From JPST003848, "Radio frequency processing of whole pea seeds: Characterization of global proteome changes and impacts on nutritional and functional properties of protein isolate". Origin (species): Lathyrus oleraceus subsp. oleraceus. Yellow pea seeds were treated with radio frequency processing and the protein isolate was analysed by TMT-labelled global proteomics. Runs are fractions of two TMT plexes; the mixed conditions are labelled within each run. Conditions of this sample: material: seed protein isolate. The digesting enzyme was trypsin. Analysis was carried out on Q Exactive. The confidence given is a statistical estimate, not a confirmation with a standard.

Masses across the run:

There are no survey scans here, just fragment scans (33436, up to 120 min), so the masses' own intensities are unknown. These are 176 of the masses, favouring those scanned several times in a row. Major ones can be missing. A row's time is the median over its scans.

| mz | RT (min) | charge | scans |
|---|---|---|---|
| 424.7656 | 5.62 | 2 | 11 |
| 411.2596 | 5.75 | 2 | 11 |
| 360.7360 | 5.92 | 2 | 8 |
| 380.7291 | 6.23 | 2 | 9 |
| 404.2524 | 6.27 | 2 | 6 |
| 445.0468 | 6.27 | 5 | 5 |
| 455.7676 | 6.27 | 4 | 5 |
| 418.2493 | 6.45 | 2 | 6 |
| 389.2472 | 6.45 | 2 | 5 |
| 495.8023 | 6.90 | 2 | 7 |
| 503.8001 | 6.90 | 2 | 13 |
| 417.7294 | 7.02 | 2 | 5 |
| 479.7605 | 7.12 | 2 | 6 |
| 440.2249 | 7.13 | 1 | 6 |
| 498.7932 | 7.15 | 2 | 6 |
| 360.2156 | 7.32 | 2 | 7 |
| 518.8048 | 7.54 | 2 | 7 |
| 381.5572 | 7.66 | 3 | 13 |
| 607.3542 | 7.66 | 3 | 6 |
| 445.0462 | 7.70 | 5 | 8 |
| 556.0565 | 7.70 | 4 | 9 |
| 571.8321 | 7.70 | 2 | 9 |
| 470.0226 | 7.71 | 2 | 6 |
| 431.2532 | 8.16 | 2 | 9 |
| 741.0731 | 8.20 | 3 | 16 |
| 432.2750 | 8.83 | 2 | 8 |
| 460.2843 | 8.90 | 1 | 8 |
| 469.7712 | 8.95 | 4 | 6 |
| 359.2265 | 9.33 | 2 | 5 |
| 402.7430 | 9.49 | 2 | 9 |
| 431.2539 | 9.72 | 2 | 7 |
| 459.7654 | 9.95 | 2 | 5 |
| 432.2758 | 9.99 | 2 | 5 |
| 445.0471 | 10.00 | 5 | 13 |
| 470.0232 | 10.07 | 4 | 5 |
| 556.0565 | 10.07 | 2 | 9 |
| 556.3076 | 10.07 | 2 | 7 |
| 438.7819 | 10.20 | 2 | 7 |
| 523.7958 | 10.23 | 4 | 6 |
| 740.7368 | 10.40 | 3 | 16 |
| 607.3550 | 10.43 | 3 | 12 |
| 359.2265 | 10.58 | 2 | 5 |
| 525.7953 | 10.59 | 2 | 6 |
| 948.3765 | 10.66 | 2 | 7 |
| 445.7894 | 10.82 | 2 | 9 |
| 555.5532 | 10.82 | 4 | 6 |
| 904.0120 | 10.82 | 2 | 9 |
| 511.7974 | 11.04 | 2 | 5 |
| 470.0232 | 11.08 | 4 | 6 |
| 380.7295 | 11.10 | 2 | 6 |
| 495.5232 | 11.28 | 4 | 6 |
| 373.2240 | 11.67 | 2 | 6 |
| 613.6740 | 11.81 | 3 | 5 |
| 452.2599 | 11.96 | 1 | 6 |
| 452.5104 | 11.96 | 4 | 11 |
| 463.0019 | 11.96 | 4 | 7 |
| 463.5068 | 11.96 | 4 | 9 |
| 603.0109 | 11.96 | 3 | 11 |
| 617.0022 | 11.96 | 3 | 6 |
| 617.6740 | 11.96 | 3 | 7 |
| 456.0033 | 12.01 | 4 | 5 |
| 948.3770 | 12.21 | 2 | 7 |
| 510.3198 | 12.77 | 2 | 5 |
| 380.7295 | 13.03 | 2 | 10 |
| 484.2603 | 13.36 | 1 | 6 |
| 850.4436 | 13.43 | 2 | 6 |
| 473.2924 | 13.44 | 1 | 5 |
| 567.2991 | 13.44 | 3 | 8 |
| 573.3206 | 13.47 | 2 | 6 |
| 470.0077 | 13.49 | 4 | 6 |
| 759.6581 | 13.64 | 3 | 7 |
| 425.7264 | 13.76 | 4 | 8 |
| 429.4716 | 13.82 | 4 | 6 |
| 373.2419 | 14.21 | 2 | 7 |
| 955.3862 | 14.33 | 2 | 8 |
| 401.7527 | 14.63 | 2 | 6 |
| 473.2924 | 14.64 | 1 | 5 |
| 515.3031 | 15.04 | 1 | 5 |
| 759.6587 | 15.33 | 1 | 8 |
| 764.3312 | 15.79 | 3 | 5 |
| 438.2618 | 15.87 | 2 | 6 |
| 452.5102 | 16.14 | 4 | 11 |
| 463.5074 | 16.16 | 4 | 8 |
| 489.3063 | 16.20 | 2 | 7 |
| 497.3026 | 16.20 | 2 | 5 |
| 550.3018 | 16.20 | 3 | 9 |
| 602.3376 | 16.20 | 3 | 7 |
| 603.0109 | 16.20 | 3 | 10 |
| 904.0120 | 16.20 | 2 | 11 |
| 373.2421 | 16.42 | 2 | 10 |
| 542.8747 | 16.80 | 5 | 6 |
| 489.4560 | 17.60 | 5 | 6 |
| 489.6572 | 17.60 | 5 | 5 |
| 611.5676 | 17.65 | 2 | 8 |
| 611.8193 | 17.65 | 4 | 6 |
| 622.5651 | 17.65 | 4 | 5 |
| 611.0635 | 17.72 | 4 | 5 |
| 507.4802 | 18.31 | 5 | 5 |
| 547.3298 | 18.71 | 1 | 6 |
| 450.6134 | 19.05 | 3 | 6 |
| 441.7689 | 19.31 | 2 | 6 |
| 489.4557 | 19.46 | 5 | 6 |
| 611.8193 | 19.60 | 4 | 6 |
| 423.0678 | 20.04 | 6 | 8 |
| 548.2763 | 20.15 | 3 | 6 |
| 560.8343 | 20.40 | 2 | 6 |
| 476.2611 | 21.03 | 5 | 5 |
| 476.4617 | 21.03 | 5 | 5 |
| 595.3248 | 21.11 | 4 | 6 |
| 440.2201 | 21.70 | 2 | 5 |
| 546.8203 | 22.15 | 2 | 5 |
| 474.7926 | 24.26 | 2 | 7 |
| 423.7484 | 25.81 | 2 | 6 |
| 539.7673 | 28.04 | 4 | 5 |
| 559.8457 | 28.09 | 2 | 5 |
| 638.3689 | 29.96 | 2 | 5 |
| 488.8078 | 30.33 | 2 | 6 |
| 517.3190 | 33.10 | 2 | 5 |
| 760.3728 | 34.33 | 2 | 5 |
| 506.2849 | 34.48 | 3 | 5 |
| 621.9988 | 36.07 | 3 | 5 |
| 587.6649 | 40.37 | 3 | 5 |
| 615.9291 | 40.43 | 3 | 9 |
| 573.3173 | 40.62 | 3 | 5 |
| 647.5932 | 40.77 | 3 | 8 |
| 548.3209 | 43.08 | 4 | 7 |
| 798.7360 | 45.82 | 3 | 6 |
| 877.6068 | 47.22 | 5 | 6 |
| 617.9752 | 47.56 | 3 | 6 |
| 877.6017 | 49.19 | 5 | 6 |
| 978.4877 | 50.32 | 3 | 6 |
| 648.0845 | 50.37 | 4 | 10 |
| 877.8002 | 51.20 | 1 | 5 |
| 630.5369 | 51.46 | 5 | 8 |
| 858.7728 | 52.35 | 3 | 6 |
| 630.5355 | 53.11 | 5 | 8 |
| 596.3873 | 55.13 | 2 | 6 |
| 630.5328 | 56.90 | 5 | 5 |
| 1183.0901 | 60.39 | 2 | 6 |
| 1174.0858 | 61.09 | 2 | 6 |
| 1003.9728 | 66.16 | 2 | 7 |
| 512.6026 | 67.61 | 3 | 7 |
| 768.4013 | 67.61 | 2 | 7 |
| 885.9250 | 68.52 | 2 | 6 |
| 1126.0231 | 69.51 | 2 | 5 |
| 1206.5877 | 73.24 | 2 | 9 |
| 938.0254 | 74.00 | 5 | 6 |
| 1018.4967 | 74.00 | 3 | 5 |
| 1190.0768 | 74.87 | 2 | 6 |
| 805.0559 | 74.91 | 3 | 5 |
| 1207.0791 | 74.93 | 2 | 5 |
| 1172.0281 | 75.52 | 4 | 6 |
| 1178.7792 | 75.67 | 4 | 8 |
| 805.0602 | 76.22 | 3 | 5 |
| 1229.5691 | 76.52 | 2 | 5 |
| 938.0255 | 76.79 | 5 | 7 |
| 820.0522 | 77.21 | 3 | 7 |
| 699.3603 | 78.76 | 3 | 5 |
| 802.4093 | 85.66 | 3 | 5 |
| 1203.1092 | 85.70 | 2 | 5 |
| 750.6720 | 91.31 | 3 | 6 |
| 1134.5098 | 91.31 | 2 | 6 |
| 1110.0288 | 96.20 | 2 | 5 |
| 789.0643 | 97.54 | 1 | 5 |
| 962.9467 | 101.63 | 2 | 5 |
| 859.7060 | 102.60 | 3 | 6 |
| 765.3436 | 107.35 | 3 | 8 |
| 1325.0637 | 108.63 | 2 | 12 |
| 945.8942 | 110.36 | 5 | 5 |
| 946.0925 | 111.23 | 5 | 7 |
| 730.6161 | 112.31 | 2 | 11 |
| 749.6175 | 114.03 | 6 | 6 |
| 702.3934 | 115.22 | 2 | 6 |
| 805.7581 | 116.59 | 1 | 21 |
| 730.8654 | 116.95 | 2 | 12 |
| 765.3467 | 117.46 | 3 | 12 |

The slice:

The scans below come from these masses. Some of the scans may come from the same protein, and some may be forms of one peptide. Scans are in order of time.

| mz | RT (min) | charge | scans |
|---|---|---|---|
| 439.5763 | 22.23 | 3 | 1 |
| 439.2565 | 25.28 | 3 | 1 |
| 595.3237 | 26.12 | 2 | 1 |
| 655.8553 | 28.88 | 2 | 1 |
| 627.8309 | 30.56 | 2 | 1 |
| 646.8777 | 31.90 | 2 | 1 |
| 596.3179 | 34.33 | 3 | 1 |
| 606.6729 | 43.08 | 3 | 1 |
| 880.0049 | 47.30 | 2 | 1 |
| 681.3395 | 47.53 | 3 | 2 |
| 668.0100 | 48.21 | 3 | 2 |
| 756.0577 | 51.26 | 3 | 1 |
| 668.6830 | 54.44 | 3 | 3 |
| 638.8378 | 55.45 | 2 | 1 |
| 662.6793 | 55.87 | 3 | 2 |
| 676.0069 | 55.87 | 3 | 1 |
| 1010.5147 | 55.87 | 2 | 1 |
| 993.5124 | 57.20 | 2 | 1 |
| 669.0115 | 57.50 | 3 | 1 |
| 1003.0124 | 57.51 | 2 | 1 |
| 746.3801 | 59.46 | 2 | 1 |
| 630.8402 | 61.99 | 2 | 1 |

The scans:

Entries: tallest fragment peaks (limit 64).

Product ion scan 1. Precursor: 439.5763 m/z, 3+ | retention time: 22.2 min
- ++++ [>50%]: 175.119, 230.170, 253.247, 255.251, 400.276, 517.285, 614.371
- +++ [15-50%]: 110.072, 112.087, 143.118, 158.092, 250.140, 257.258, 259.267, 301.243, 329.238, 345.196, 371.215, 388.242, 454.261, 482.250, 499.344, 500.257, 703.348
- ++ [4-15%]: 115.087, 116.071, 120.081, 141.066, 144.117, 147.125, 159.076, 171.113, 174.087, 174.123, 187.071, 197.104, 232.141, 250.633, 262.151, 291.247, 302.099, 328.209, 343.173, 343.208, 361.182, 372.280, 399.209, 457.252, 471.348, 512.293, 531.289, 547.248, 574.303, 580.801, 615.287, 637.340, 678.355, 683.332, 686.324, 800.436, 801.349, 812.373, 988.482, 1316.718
Assigned peaks:
- y1, 175.119
- y3, 388.242
- y4, 517.285
- y6, 703.348
- y9, 988.482
- b1, 329.238
- b2, 400.276
- b3, 499.344
- b4, 614.371
- b6, 800.436
- y1-NH3, 158.092
- y3-NH3, 371.215
- y4-NH3, 500.257
- y4-H2O++, 250.140
- y4-NH3++, 250.633
- y5-NH3, 615.287
- y6-NH3, 686.324
- y6-H2O++, 343.173
- y7-NH3, 801.349
- a1, 301.243
- a2, 372.280
- a3, 471.348
- prec, 1316.718
- int(AV-CO), 143.118
- int(DA-CO), 159.076
- int(AV), 171.113
- int(DA), 187.071
- int(DAD), 302.099
- R-NH3 immonium, 112.087
- whole tag, 230.170
Possible peptides: {"[+229.1629]-VAVDADEGRR": 0.99}
Likely interfering peptide: [+229.1629]-DHSNELQSTLHSR, charge 4, m/z 438.98; its peaks: y2 262.151, y3 399.209, y4 512.293, b4 683.332, b5 812.373

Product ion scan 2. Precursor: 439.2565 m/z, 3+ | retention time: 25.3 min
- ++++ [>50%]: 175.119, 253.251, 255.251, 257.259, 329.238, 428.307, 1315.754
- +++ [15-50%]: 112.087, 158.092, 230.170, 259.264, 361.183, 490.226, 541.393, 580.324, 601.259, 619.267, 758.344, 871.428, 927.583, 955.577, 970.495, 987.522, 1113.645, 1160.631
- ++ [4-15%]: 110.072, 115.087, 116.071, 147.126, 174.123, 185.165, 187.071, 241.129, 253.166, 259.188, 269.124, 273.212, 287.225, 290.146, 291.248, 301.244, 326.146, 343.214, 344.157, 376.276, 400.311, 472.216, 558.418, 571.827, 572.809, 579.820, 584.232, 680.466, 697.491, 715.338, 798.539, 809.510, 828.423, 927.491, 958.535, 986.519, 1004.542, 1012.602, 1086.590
Assigned peaks:
- y1, 175.119
- y3, 361.183
- y4, 490.226
- y5, 619.267
- y8, 987.522
- b1, 329.238
- b2, 428.307
- b3, 541.393
- b4, 697.491
- b6, 955.577
- b7, 1012.602
- y1-NH3, 158.092
- y3-NH3, 344.157
- y4-H2O, 472.216
- y5-H2O, 601.259
- y6-NH3, 758.344
- y7-NH3, 871.428
- y8-NH3, 970.495
- b4-NH3, 680.466
- b5-NH3, 809.510
- a1, 301.244
- a2, 400.311
- a6, 927.583
- prec, 1315.754
- int(EG), 187.071
- R-NH3 immonium, 112.087
- whole tag, 230.170
Possible peptides: {"[+229.1629]-VVIREEGER": 0.99}

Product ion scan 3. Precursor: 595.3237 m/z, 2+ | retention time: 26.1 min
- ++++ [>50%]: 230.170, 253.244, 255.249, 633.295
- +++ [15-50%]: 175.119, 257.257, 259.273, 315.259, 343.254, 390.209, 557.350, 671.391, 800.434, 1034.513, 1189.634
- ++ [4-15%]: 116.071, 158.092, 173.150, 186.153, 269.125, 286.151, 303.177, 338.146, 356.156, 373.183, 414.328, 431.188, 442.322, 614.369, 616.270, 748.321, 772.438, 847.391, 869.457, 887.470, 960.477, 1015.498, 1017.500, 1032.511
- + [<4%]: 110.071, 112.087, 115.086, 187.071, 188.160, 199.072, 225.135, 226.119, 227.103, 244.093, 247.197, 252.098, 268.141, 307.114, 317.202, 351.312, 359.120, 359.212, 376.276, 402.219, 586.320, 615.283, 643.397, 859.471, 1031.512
Assigned peaks:
- y1, 175.119
- y2, 303.177
- y3, 390.209
- y6, 633.295
- y7, 748.321
- y8, 847.391
- b1, 343.254
- b2, 442.322
- b3, 557.350
- b4, 614.369
- b5, 671.391
- b6, 800.434
- b7, 887.470
- y1-NH3, 158.092
- y2-NH3, 286.151
- y3-NH3, 373.183
- y6-H2O, 615.283
- y6-NH3, 616.270
- b7-H2O, 869.457
- a1, 315.259
- a2, 414.328
- a5, 643.397
- a6, 772.438
- a7, 859.471
- prec-H2O++, 586.320
- prec, 1189.634
- int(GGE), 244.093
- int(DGGE), 359.120
- R-NH3 immonium, 112.087
- whole tag, 230.170
Possible peptides: {"[+229.1629]-LVDGGESQR": 0.99}

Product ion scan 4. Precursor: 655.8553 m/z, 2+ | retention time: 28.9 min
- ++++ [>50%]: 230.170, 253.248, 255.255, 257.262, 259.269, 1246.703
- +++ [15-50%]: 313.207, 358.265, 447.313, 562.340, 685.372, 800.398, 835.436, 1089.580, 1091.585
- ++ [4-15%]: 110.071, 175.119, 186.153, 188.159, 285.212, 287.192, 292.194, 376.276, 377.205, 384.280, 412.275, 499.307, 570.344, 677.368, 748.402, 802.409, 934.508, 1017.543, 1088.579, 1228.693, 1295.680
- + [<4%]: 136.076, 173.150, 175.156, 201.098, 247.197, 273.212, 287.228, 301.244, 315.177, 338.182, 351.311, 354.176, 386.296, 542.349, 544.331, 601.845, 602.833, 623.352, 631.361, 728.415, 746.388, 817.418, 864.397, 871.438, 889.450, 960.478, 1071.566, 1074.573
Assigned peaks:
- y1, 376.276
- y2, 447.313
- y3, 562.340
- y4, 677.368
- y5, 748.402
- y6, 835.436
- y7, 934.508
- b1, 377.205
- b6, 864.397
- y1-H2O, 358.265
- y3-H2O, 544.331
- y6-H2O, 817.418
- b2-CH4SO, 412.275
- b3-CH4SO, 499.307
- b4-CH4SO, 570.344
- b5-CH4SO, 685.372
- b6-CH4SO, 800.398
- b7-CH4SO, 871.438
- whole tag, 230.170
Possible peptides: {"[+229.1629]-M[+15.9949]VSADDAK[+229.1629]": 0.90}

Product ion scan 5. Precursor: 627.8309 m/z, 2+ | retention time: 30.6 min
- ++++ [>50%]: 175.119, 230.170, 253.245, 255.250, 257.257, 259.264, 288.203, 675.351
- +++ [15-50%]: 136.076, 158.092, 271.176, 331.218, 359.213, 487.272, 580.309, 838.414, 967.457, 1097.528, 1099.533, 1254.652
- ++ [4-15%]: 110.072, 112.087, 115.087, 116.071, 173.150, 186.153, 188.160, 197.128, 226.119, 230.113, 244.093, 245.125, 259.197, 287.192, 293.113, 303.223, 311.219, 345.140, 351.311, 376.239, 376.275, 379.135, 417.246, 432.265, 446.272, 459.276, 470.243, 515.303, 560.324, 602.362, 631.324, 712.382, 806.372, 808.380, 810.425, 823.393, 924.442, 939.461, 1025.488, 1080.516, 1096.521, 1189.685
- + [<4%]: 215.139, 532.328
Assigned peaks:
- y1, 175.119
- y2, 288.203
- y3, 417.246
- y4, 580.309
- y6, 823.393
- y7, 924.442
- b1, 331.218
- b2, 432.265
- b3, 560.324
- b4, 675.351
- b5, 838.414
- b6, 967.457
- y1-NH3, 158.092
- y2-NH3, 271.176
- y6-NH3, 806.372
- a1, 303.223
- a3, 532.328
- a6, 939.461
- prec, 1254.652
- int(TQD), 345.140
- R-NH3 immonium, 112.087
- Y immonium, 136.076
- whole tag, 230.170
Possible peptides: {"[+229.1629]-TTQDYEIR": 0.99}

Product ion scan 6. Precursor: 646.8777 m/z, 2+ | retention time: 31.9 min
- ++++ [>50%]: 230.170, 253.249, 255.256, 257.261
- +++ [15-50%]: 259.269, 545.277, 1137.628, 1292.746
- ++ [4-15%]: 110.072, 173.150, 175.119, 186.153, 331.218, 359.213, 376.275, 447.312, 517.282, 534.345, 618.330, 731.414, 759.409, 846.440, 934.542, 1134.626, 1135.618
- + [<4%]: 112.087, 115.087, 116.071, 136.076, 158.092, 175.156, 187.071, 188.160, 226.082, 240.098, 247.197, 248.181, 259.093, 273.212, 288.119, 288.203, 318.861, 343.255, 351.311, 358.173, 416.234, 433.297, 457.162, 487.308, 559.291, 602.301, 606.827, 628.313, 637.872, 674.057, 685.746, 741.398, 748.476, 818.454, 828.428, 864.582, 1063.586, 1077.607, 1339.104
Assigned peaks:
- y1, 376.275
- y2, 447.312
- y3, 534.345
- y5, 748.476
- y7, 934.542
- b1, 359.213
- b2, 416.234
- b3, 545.277
- b5, 759.409
- b6, 846.440
- b4-H2O, 628.313
- b5-H2O, 741.398
- b6-H2O, 828.428
- a1, 331.218
- a3, 517.282
- a5, 731.414
- prec-H2O++, 637.872
- prec, 1292.746
- whole tag, 230.170
Possible peptides: {"[+229.1629]-EGETISAK[+229.1629]": 0.99}

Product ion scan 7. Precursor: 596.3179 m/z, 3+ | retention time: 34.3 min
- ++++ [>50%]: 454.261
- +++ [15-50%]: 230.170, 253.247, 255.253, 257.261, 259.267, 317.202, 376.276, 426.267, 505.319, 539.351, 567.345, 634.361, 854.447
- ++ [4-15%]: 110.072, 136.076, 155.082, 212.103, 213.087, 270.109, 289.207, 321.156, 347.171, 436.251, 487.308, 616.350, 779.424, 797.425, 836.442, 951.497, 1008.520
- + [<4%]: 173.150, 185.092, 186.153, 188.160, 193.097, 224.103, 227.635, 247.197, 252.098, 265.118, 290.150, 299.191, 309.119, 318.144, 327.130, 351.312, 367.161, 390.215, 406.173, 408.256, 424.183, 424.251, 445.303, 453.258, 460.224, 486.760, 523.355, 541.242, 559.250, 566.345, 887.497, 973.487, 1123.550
Assigned peaks:
- y1, 376.276
- y2, 505.319
- y3, 634.361
- y4, 797.425
- y5, 854.447
- y6, 951.497
- y7, 1008.520
- y8, 1123.550
- b1, 317.202
- b2, 454.261
- b2++, 227.635
- b3, 567.345
- b5, 779.424
- b5++, 390.215
- b6, 836.442
- y2-H2O, 487.308
- y3-H2O, 616.350
- b2-H2O, 436.251
- b8-H2O++, 486.760
- a1, 289.207
- a2, 426.267
- a3, 539.351
- int(GP), 155.082
- int(PD-CO), 185.092
- int(GPG), 212.103
- int(PD), 213.087
- int(PDG), 270.109
- int(PGY), 318.144
- int(DGPG), 327.130
- int(PDGP), 367.161
- int(PDGPG), 424.183
- H immonium, 110.072
- Y immonium, 136.076
- whole tag, 230.170
Possible peptides: {"[+229.1629]-SHIPDGPGYEEK[+229.1629]": 0.99}

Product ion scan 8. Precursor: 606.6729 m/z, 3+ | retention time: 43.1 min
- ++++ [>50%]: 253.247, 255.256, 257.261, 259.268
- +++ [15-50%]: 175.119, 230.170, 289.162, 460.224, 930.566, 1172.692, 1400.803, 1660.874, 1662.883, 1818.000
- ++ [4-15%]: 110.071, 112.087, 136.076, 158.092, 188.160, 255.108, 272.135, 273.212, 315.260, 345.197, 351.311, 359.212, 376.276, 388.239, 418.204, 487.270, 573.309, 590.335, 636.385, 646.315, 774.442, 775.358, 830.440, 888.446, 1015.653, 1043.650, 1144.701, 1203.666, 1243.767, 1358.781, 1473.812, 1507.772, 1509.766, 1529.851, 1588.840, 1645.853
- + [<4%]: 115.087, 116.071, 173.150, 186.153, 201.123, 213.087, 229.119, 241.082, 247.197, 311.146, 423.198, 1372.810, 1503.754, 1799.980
Assigned peaks:
- y1, 175.119
- y2, 289.162
- y3, 418.204
- y5, 646.315
- y6, 775.358
- y7, 888.446
- y9, 1358.781
- y10, 1473.812
- b1, 345.197
- b2, 460.224
- b3, 573.309
- b4, 930.566
- b5, 1043.650
- b6, 1172.692
- b7++, 636.385
- b8, 1400.803
- b9, 1529.851
- y1-NH3, 158.092
- y2-NH3, 272.135
- a5, 1015.653
- a6, 1144.701
- a8, 1372.810
- prec, 1818.000
- R-NH3 immonium, 112.087
- whole tag, 230.170
Possible peptides: {"[+229.1629]-DDIK[+229.1629]IEVEENR": 0.99}

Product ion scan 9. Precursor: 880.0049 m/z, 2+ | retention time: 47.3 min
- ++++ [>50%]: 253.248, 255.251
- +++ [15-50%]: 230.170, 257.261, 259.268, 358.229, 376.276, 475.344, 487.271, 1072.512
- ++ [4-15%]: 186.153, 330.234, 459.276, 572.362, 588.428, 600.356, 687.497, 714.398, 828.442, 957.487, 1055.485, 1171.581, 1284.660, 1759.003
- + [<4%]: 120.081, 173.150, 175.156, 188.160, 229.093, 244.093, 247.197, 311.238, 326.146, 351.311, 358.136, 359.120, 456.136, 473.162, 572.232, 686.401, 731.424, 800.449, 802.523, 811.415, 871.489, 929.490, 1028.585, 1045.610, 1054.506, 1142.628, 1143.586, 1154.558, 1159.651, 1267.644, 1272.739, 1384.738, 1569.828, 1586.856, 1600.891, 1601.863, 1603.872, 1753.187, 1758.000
Assigned peaks:
- y1, 376.276
- y2, 475.344
- y3, 588.428
- y4, 687.497
- y8, 1159.651
- y9, 1272.739
- b1, 358.229
- b2, 487.271
- b3, 600.356
- b7, 1072.512
- b8, 1171.581
- b9, 1284.660
- y8-NH3, 1142.628
- b5-H2O, 811.415
- b7-H2O, 1054.506
- b7-NH3, 1055.485
- b8-NH3, 1154.558
- b9-NH3, 1267.644
- a1, 330.234
- a2, 459.276
- a3, 572.362
- a8, 1143.586
- prec-NH3++, 871.489
- prec, 1759.003
- int(NEN), 358.136
- int(S[+27.9949]NE), 359.120
- int(S[+27.9949]NEN), 473.162
- whole tag, 230.170
Possible peptides: {"[+229.1629]-QELS[+27.9949]NENVLVK[+229.1629]": 0.50, "[+229.1629]-QELNS[+27.9949]ENVLVK[+229.1629]": 0.40}
The peaks leave doubt about the order of one residue pair.

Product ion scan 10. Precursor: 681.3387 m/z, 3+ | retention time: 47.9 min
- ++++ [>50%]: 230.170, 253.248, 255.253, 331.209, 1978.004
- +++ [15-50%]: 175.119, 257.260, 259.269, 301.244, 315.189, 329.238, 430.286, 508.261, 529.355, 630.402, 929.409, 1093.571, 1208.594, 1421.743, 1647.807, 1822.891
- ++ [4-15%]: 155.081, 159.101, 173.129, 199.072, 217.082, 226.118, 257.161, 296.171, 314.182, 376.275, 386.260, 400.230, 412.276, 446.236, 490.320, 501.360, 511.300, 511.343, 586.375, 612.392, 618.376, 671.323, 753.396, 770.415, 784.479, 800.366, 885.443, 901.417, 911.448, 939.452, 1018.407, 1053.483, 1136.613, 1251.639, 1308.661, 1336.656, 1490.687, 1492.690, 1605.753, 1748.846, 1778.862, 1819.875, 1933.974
Assigned peaks:
- y1, 175.119
- y3, 331.209
- y4, 446.236
- b1, 329.238
- b2, 430.286
- b3, 529.355
- b4, 630.402
- b6, 784.479
- b9, 1093.571
- b10, 1208.594
- b11, 1336.656
- y2-NH3, 257.161
- y3-NH3, 314.182
- y7-CH4SO, 770.415
- y8-CH4SO, 885.443
- b2-H2O, 412.276
- b3-H2O, 511.343
- b4-H2O, 612.392
- b14-CH4SO, 1647.807
- a1, 301.244
- a3, 501.360
- a11, 1308.661
- int(PGA), 226.118
- whole tag, 230.170
Possible peptides: {"[+229.1629]-VTVTPGATDDQIM[+15.9949]DGVR with a sodium ion in place of a proton (+21.982 Da) (unlocalised)": 0.90}

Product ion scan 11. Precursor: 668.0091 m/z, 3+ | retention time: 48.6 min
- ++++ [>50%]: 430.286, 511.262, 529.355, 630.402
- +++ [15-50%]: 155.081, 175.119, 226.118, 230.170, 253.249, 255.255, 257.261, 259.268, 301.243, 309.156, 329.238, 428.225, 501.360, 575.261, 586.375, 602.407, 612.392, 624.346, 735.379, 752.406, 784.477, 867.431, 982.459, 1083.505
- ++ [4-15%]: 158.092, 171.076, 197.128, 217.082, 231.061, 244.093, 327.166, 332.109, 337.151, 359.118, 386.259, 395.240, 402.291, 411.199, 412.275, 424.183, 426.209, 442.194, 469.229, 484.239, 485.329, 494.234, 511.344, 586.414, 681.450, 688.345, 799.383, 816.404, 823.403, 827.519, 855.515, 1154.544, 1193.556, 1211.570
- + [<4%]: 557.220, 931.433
Relative to scan 10, this peptide measures about 39.99 Da lighter. Recurring here: scan 10's b1, b2, b3, b4, b6 and y1.
Assigned peaks:
- y1, 175.119
- y4, 428.225
- y5, 575.261
- y6, 688.345
- y7, 816.404
- y8, 931.433
- b1, 329.238
- b2, 430.286
- b3, 529.355
- b4, 630.402
- b6, 784.477
- b7, 855.515
- y1-NH3, 158.092
- y4-NH3, 411.199
- y5-CH4SO, 511.262
- y6-CH4SO, 624.346
- y7-CH4SO, 752.406
- y7-NH3, 799.383
- y8-CH4SO, 867.431
- y9-CH4SO, 982.459
- y10-CH4SO, 1083.505
- y11-CH4SO, 1154.544
- y12-CH4SO, 1211.570
- b2-H2O, 412.275
- b3-H2O, 511.344
- b4-H2O, 612.392
- a1, 301.243
- a2, 402.291
- a3, 501.360
- a4, 602.407
- a7, 827.519
- int(PG), 155.081
- int(TD), 217.082
- int(PGA), 226.118
- int(DD), 231.061
- int(DQ), 244.093
- int(TPGA), 327.166
- int(TDD), 332.109
- int(DDQ), 359.118
- int(PGATD), 442.194
- int(PGATDD), 557.220
- whole tag, 230.170
Possible peptides: {"[+229.1629]-VTVTPGATDDQIM[+15.9949]D[-18.0106]GVR": 0.85}

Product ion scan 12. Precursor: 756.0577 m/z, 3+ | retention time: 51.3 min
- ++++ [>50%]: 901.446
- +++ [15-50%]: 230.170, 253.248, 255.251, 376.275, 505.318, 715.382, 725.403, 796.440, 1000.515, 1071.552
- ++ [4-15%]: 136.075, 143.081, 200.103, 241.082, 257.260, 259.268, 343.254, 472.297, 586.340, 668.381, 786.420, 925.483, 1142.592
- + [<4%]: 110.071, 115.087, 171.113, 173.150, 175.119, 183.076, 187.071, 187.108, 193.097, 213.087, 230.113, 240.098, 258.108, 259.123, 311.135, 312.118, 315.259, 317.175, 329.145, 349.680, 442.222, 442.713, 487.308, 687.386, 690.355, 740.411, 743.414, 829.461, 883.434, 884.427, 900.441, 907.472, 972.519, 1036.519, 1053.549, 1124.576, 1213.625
Assigned peaks:
- y1, 376.275
- y2, 505.318
- y3, 668.381
- y4, 725.403
- y5, 796.440
- y6, 925.483
- y7, 1053.549
- y8, 1124.576
- b1, 343.254
- b2, 472.297
- b3, 586.340
- b4, 715.382
- b5, 786.420
- b6, 901.446
- b7, 1000.515
- b8, 1071.552
- b9, 1142.592
- b10, 1213.625
- y2-H2O, 487.308
- y6-H2O, 907.472
- y7-NH3, 1036.519
- b6-H2O, 883.434
- b6-NH3, 884.427
- a1, 315.259
- a4, 687.386
- a7, 972.519
- int(AA-CO), 115.087
- int(AA), 143.081
- int(VA), 171.113
- int(AD), 187.071
- int(AQ), 200.103
- int(QE-CO), 230.113
- int(QE-H2O), 240.098
- int(QE), 258.108
- int(AQE-H2O), 311.135
- int(AQE), 329.145
- Y immonium, 136.075
- whole tag, 230.170
Possible peptides: {"[+229.1629]-IENEADVAAAQEAGYEK[+229.1629]": 0.99}

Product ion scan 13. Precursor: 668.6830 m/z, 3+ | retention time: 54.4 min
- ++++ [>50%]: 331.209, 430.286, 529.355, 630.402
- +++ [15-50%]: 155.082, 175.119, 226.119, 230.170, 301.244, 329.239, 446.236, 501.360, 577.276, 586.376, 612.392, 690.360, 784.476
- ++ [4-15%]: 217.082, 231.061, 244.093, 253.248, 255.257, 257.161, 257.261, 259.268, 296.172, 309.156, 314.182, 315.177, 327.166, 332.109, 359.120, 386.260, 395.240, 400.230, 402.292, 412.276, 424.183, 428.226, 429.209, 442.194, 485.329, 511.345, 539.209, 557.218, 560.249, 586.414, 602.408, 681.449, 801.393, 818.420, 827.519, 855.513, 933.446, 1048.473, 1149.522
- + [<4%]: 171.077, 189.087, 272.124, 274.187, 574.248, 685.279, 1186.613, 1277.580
Against scan 11, this peptide measures about 2.02 Da heavier. Recurring here: scan 11's b1, b2, b3, b4, b6, b7 and y1. Moved by the same mass: that scan's y5 to 577.276, y6 to 690.360, y7 to 818.420, y8 to 933.446.
Assigned peaks:
- y1, 175.119
- y2, 274.187
- y3, 331.209
- y4, 446.236
- y5, 577.276
- y6, 690.360
- y7, 818.420
- y8, 933.446
- y9, 1048.473
- y10, 1149.522
- y12, 1277.580
- b1, 329.239
- b2, 430.286
- b3, 529.355
- b4, 630.402
- b6, 784.476
- b7, 855.513
- b10, 1186.613
- y2-NH3, 257.161
- y3-NH3, 314.182
- y4-H2O, 428.226
- y4-NH3, 429.209
- y5-NH3, 560.249
- y7-NH3, 801.393
- b2-H2O, 412.276
- b3-H2O, 511.345
- b4-H2O, 612.392
- a1, 301.244
- a2, 402.292
- a3, 501.360
- a4, 602.408
- a7, 827.519
- int(PG), 155.082
- int(TD-CO), 189.087
- int(TD), 217.082
- int(PGA), 226.119
- int(DD), 231.061
- int(DQ), 244.093
- int(DGV), 272.124
- int(TPGA), 327.166
- int(TDD), 332.109
- int(DDQ), 359.120
- int(PGATD), 442.194
- int(PGATDD), 557.218
- whole tag, 230.170
Possible peptides: {"[+229.1629]-VTVTPGATDDQIMDGVR": 0.99}

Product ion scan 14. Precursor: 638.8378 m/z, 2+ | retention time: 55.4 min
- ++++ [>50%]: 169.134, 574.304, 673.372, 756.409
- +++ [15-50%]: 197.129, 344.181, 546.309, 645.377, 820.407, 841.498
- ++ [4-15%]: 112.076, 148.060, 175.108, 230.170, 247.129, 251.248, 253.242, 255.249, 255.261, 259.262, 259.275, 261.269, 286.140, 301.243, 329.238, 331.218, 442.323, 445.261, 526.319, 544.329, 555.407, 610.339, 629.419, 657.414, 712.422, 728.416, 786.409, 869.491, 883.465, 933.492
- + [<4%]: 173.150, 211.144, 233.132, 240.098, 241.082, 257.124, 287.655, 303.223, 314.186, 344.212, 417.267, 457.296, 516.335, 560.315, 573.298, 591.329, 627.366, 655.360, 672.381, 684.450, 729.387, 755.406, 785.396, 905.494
Assigned peaks:
- y1, 148.060
- y2, 247.129
- y3, 344.181
- b1, 331.218
- b2, 445.261
- b3, 574.304
- b4, 673.372
- b5, 820.407
- b6, 933.492
- b4-H2O, 655.360
- b5-CH4SO, 756.409
- b6-CH4SO, 869.491
- a1, 303.223
- a2, 417.267
- a3, 546.309
- a4, 645.377
- a6, 905.494
- int(PV-CO), 169.134
- int(PV), 197.129
- int(IP), 211.144
- whole tag, 230.170
Possible peptides: {"[+229.1629]-TNEVM[+15.9949]IPVE": 0.99}

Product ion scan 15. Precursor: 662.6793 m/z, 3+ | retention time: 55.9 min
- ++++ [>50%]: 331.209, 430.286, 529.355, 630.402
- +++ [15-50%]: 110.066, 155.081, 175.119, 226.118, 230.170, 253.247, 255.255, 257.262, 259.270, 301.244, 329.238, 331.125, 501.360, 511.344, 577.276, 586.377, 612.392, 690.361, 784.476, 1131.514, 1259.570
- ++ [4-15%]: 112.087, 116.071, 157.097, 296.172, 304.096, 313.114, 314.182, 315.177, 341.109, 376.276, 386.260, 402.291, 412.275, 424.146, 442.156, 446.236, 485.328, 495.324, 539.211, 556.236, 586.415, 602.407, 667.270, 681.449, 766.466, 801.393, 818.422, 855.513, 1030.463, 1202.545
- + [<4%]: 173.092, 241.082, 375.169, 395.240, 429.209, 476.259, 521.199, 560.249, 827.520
Assigned peaks:
- y1, 175.119
- y3, 331.209
- y4, 446.236
- y5, 577.276
- y6, 690.361
- y7, 818.422
- y9, 1030.463
- y10, 1131.514
- y11, 1202.545
- y12, 1259.570
- b1, 329.238
- b2, 430.286
- b3, 529.355
- b4, 630.402
- b6, 784.476
- b7, 855.513
- y3-NH3, 314.182
- y4-NH3, 429.209
- y5-NH3, 560.249
- y7-NH3, 801.393
- b2-H2O, 412.275
- b3-H2O, 511.344
- b4-H2O, 612.392
- b6-H2O, 766.466
- a1, 301.244
- a2, 402.291
- a3, 501.360
- a4, 602.407
- a7, 827.520
- int(PG), 155.081
- int(GV), 157.097
- int(AT), 173.092
- int(PGA), 226.118
- int(MDG), 304.096
- int(D[-18.0106]DQ), 341.109
- int(TD[-18.0106]DQ), 442.156
- int(PGATD[-18.0106]D), 539.211
- R-NH3 immonium, 112.087
- whole tag, 230.170
Possible peptides: {"[+229.1629]-VTVTPGATD[-18.0106]DQIMDGVR": 0.45, "[+229.1629]-VTVTPGATDD[-18.0106]QIMDGVR": 0.40, "[+229.1629]-VTVTPGAT[-18.0106]DDQIMDGVR": 0.05}
Too few site-determining ions to place the modification firmly.

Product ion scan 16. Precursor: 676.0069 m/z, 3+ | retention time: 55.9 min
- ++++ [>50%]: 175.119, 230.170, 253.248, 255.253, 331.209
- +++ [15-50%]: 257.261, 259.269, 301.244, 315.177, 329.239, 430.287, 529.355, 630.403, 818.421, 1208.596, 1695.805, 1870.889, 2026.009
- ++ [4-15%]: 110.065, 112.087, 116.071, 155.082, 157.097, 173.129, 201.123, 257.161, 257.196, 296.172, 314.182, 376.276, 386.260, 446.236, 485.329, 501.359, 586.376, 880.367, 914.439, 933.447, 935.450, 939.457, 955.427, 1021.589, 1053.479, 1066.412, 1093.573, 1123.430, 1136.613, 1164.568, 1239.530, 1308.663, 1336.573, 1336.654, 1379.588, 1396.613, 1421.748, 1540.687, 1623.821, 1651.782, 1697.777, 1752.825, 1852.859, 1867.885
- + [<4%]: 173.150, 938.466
Compared with scan 10, this peptide measures about 16.00 Da lighter. The peaks in common include that scan's b3, b4, b9, b10, b11, y1, y3 and y4.
Assigned peaks:
- y1, 175.119
- y3, 331.209
- y4, 446.236
- y7, 818.421
- y8, 933.447
- y13, 1396.613
- y16, 1697.777
- b1, 329.239
- b2, 430.287
- b3, 529.355
- b4, 630.403
- b9, 1093.573
- b10, 1208.596
- b11, 1336.654
- b14, 1695.805
- b15, 1752.825
- y2-NH3, 257.161
- y3-NH3, 314.182
- y13-NH3, 1379.588
- a1, 301.244
- a3, 501.359
- a11, 1308.663
- prec, 2026.009
- int(PG), 155.082
- int(GV), 157.097
- int(TV-CO), 173.129
- int(TV), 201.123
- R-NH3 immonium, 112.087
- whole tag, 230.170
Possible peptides: {"[+229.1629]-VTVTPGATDDQIMDGVR and a sodium ion in place of a proton (+21.982 Da), position not fixed by the fragments": 0.90}

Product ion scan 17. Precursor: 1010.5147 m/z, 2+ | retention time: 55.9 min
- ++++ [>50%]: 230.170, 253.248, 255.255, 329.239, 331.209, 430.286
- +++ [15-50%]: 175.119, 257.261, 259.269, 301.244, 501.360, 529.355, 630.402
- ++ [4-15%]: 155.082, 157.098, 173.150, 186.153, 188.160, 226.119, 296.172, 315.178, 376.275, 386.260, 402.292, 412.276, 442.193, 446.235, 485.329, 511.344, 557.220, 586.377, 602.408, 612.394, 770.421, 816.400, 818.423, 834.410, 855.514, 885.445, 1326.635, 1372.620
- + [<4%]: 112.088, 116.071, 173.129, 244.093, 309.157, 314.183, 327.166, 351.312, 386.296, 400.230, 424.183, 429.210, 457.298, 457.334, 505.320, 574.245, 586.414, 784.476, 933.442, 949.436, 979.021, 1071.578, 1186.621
Compared with scan 13, this peptide measures about 15.99 Da heavier. The peaks in common include scan 13's b3, b4, b6, b7, b10, y1, y3 and y4. Shifted by that mass: that scan's y7 to 834.410, y8 to 949.436.
Assigned peaks:
- y1, 175.119
- y3, 331.209
- y4, 446.235
- y7, 834.410
- y8, 949.436
- b1, 329.239
- b2, 430.286
- b3, 529.355
- b4, 630.402
- b6, 784.476
- b7, 855.514
- b10, 1186.621
- y3-NH3, 314.183
- y4-NH3, 429.210
- y7-CH4SO, 770.421
- y7-H2O, 816.400
- y8-CH4SO, 885.445
- y13-CH4SO, 1326.635
- y13-H2O, 1372.620
- b2-H2O, 412.276
- b3-H2O, 511.344
- b4-H2O, 612.394
- a1, 301.244
- a2, 402.292
- a3, 501.360
- a4, 602.408
- int(PG), 155.082
- int(GV), 157.098
- int(PGA), 226.119
- int(DQ), 244.093
- int(TPGA), 327.166
- int(PGATD), 442.193
- int(PGATDD), 557.220
- R-NH3 immonium, 112.088
- whole tag, 230.170
Possible peptides: {"[+229.1629]-VTVTPGATDDQIM[+15.9949]DGVR": 0.99}

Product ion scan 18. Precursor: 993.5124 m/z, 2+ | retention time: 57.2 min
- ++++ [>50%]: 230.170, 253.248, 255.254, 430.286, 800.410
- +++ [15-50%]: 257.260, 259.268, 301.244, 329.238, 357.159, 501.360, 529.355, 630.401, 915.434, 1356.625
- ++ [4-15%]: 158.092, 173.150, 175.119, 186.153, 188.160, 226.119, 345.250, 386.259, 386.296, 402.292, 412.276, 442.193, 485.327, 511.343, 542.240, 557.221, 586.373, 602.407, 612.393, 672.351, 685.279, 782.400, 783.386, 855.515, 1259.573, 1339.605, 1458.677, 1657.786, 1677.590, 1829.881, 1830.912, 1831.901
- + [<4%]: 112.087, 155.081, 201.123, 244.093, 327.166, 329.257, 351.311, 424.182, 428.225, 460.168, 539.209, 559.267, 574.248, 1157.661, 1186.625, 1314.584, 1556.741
Relative to scan 11, the neutral mass is about 16.00 Da lighter. Shared peaks include that scan's b1, b2, b3, b4, b7, y1 and y4. Shifted by that mass: scan 11's y5 to 559.267, y6 to 672.351, y7 to 800.410, y8 to 915.434.
Assigned peaks:
- y1, 175.119
- y4, 428.225
- y5, 559.267
- y6, 672.351
- y7, 800.410
- y8, 915.434
- y12, 1259.573
- y13, 1356.625
- y15, 1556.741
- y16, 1657.786
- b1, 329.238
- b2, 430.286
- b3, 529.355
- b4, 630.401
- b7, 855.515
- b10, 1186.625
- y1-NH3, 158.092
- y5-NH3, 542.240
- y7-H2O, 782.400
- y7-NH3, 783.386
- y13-NH3, 1339.605
- b2-H2O, 412.276
- b3-H2O, 511.343
- b4-H2O, 612.393
- a1, 301.244
- a2, 402.292
- a3, 501.360
- a4, 602.407
- int(PG), 155.081
- int(TV), 201.123
- int(PGA), 226.119
- int(DQ), 244.093
- int(TPGA), 327.166
- int(PGATD), 442.193
- int(TDDQ), 460.168
- int(PGATDD), 557.221
- R-NH3 immonium, 112.087
- whole tag, 230.170
Possible peptides: {"[+229.1629]-VTVTPGATDDQIMD[-18.0106]GVR": 0.85}

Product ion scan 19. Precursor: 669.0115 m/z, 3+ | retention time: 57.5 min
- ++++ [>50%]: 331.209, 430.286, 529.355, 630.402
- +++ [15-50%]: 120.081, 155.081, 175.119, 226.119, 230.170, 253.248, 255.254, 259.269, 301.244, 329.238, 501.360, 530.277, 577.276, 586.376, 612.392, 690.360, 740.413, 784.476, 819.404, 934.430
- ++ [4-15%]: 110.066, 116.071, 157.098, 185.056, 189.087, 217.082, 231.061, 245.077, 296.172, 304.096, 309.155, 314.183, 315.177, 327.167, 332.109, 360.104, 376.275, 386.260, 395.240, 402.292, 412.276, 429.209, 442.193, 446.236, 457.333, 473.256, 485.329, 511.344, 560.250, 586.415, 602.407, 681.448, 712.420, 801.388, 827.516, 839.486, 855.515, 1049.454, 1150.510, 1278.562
Compared with scan 13, this peptide measures about 0.99 Da heavier. Shared peaks include that scan's b4, b6, b7, y1, y3, y4, y5 and y6. Moved by the same mass: that scan's y7 to 819.404, y8 to 934.430, y9 to 1049.454, y10 to 1150.510, y12 to 1278.562.
Assigned peaks:
- y1, 175.119
- y3, 331.209
- y4, 446.236
- y5, 577.276
- y6, 690.360
- y7, 819.404
- y8, 934.430
- y9, 1049.454
- y10, 1150.510
- y12, 1278.562
- b1, 329.238
- b2, 430.286
- b3, 529.355
- b4, 630.402
- b6, 784.476
- b7, 855.515
- y3-NH3, 314.183
- y4-NH3, 429.209
- y5-NH3, 560.250
- y7-H2O, 801.388
- b2-H2O, 412.276
- b3-H2O, 511.344
- b4-H2O, 612.392
- a1, 301.244
- a2, 402.292
- a3, 501.360
- a4, 602.407
- a7, 827.516
- int(PG), 155.081
- int(GV), 157.098
- int(TD-CO), 189.087
- int(TD), 217.082
- int(PGA), 226.119
- int(DD), 231.061
- int(DQ[+0.9840]), 245.077
- int(MDG), 304.096
- int(TPGA), 327.167
- int(TDD), 332.109
- int(DDQ[+0.9840]), 360.104
- int(PGATD), 442.193
- whole tag, 230.170
Possible peptides: {"[+229.1629]-VTVTPGATDDQ[+0.9840]IMDGVR": 0.99}

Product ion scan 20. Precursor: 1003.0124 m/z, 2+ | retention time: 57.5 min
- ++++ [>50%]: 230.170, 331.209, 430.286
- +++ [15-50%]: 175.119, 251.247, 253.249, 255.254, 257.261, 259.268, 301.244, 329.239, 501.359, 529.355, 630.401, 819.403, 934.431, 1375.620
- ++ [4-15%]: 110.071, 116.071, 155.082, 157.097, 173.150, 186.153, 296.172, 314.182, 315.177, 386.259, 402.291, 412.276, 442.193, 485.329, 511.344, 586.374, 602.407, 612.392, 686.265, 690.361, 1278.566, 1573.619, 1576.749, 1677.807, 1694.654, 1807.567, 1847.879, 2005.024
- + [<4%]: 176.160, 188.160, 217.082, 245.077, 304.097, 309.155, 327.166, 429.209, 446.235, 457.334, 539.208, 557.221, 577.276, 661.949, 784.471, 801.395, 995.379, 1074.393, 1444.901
The same neutral mass as scan 19, at another charge and at about the same time. The peaks in common include scan 19's y1, y3, y4, y5, y6, y7, y8 and y12.
Assigned peaks:
- y1, 175.119
- y3, 331.209
- y4, 446.235
- y5, 577.276
- y6, 690.361
- y7, 819.403
- y8, 934.431
- y12, 1278.566
- y13, 1375.620
- b1, 329.239
- b2, 430.286
- b3, 529.355
- b4, 630.401
- b6, 784.471
- y3-NH3, 314.182
- y4-NH3, 429.209
- y7-H2O, 801.395
- b2-H2O, 412.276
- b3-H2O, 511.344
- b4-H2O, 612.392
- a1, 301.244
- a2, 402.291
- a3, 501.359
- a4, 602.407
- prec, 2005.024
- int(PG), 155.082
- int(GV), 157.097
- int(TD), 217.082
- int(DQ[+0.9840]), 245.077
- int(MDG), 304.097
- int(TPGA), 327.166
- int(PGATD), 442.193
- int(PGATDD), 557.221
- whole tag, 230.170
Possible peptides: {"[+229.1629]-VTVTPGATDDQ[+0.9840]IMDGVR": 0.99}

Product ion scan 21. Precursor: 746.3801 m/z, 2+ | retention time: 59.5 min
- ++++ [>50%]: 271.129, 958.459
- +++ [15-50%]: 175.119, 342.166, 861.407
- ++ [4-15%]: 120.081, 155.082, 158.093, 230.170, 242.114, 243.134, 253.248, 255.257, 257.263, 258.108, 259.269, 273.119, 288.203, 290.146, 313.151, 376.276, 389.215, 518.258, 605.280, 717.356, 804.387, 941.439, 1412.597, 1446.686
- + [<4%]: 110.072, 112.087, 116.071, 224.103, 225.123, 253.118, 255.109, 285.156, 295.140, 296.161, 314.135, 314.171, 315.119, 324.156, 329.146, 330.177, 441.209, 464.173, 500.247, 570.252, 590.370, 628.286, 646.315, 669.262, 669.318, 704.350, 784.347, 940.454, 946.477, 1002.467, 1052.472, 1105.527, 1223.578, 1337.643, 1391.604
Assigned peaks:
- y1, 175.119
- y2, 288.203
- b3, 605.280
- b4, 704.350
- b6, 946.477
- y1-NH3, 158.093
- R-NH3 immonium, 112.087
- whole tag, 230.170
Possible peptides: {"[+229.1629]-MEDVLEEEIR": 0.60}

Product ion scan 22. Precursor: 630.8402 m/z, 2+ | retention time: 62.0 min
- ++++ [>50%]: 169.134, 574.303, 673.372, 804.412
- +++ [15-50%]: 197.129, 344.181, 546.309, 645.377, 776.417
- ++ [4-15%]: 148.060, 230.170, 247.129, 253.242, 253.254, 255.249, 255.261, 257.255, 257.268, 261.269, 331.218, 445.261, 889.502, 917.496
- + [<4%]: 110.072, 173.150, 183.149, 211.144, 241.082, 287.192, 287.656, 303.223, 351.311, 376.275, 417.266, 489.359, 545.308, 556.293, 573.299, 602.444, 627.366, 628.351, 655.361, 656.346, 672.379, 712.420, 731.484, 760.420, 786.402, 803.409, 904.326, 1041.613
Against scan 14, the neutral mass is about 16.00 Da lighter. Shared peaks include scan 14's b1, b2, b3, b4, y1, y2 and y3. Moved by the same mass: scan 14's b5 to 804.412, b6 to 917.496.
Assigned peaks:
- y1, 148.060
- y2, 247.129
- y3, 344.181
- b1, 331.218
- b2, 445.261
- b3, 574.303
- b4, 673.372
- b5, 804.412
- b6, 917.496
- b3-H2O, 556.293
- b4-H2O, 655.361
- b4-NH3, 656.346
- b5-H2O, 786.402
- a1, 303.223
- a2, 417.266
- a3, 546.309
- a4, 645.377
- a5, 776.417
- a6, 889.502
- int(PV-CO), 169.134
- int(IP-CO), 183.149
- int(PV), 197.129
- int(IP), 211.144
- whole tag, 230.170
Possible peptides: {"[+229.1629]-TNEVMIPVE": 0.99}

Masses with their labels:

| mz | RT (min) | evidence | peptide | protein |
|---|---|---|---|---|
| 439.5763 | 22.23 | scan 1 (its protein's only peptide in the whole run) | [+229.1629]-VAVDADEGRR | Importin subunit alpha (A0A9D5BN01) (rests on one peptide) |
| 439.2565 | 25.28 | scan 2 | [+229.1629]-VVIREEGER | SOUL heme-binding family protein (A0A9D4VYD1) |
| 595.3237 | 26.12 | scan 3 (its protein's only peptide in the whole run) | [+229.1629]-LVDGGESQR | UDP-glucuronate decarboxylase (A0A9D4VSL6) (rests on one peptide) |
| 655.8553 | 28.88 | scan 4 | [+229.1629]-M[+15.9949]VSADDAK[+229.1629] | EF-hand domain-containing protein (A0A9D4VT33) |
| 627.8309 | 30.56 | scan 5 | [+229.1629]-TTQDYEIR | SOUL heme-binding family protein (A0A9D4VYD1) |
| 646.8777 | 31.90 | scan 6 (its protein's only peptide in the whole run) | [+229.1629]-EGETISAK[+229.1629] | Ribokinase (A0A9D4YJ09) (rests on one peptide) |
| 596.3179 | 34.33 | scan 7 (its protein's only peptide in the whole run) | [+229.1629]-SHIPDGPGYEEK[+229.1629] | N-carbamoylputrescine amidase (A0A9D5BNQ5) (rests on one peptide) |
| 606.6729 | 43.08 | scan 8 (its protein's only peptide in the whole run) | [+229.1629]-DDIK[+229.1629]IEVEENR | HSP22.7 (rests on one peptide) |
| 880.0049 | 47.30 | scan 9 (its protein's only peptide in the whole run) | [+229.1629]-QELS[+27.9949]NENVLVK[+229.1629] (only a guess) | Vicilin, 14 kDa component (P02856), if the peptide is right (rests on one peptide) |
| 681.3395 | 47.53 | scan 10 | [+229.1629]-VTVTPGATDDQIM[+15.9949]DGVR with a sodium ion in place of a proton (+21.982 Da); the site is not settled | Albumin-2 (P08688) |
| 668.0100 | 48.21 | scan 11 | [+229.1629]-VTVTPGATDDQIM[+15.9949]D[-18.0106]GVR | Albumin-2 (P08688) |
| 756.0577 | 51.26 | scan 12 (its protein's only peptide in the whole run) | [+229.1629]-IENEADVAAAQEAGYEK[+229.1629] | Delta-1-pyrroline-5-carboxylate synthase (A0A9D4WVI4) (rests on one peptide) |
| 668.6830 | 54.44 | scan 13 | [+229.1629]-VTVTPGATDDQIMDGVR | Albumin-2 (P08688) |
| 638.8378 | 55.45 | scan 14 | [+229.1629]-TNEVM[+15.9949]IPVE | SOUL heme-binding family protein (A0A9D4VYD1) |
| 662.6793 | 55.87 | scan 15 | [+229.1629]-VTVTPGATD[-18.0106]DQIMDGVR (site uncertain) | Albumin-2 (P08688) |
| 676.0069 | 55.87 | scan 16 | [+229.1629]-VTVTPGATDDQIMDGVR, carrying a sodium ion in place of a proton (+21.982 Da) at an undetermined site | Albumin-2 (P08688) |
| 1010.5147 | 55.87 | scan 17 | [+229.1629]-VTVTPGATDDQIM[+15.9949]DGVR | Albumin-2 (P08688) |
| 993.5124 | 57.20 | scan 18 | [+229.1629]-VTVTPGATDDQIMD[-18.0106]GVR | Albumin-2 (P08688) |
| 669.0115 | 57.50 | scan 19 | [+229.1629]-VTVTPGATDDQ[+0.9840]IMDGVR | Albumin-2 (P08688) |
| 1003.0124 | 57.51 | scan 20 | [+229.1629]-VTVTPGATDDQ[+0.9840]IMDGVR | Albumin-2 (P08688) |
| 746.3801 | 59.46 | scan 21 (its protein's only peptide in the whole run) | [+229.1629]-MEDVLEEEIR (uncertain) | GMP synthase [glutamine-hydrolyzing] (A0A9D4VIP7), if the peptide is right (rests on one peptide) |
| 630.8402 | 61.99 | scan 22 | [+229.1629]-TNEVMIPVE | SOUL heme-binding family protein (A0A9D4VYD1) |

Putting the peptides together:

- Scans 2, 5, 14 and 22: 3 peptides of SOUL heme-binding family protein (KIW84_076631, A0A9D4VYD1). These scans cover residues 50-57, 157-165 and 219-227 of its 227 residues.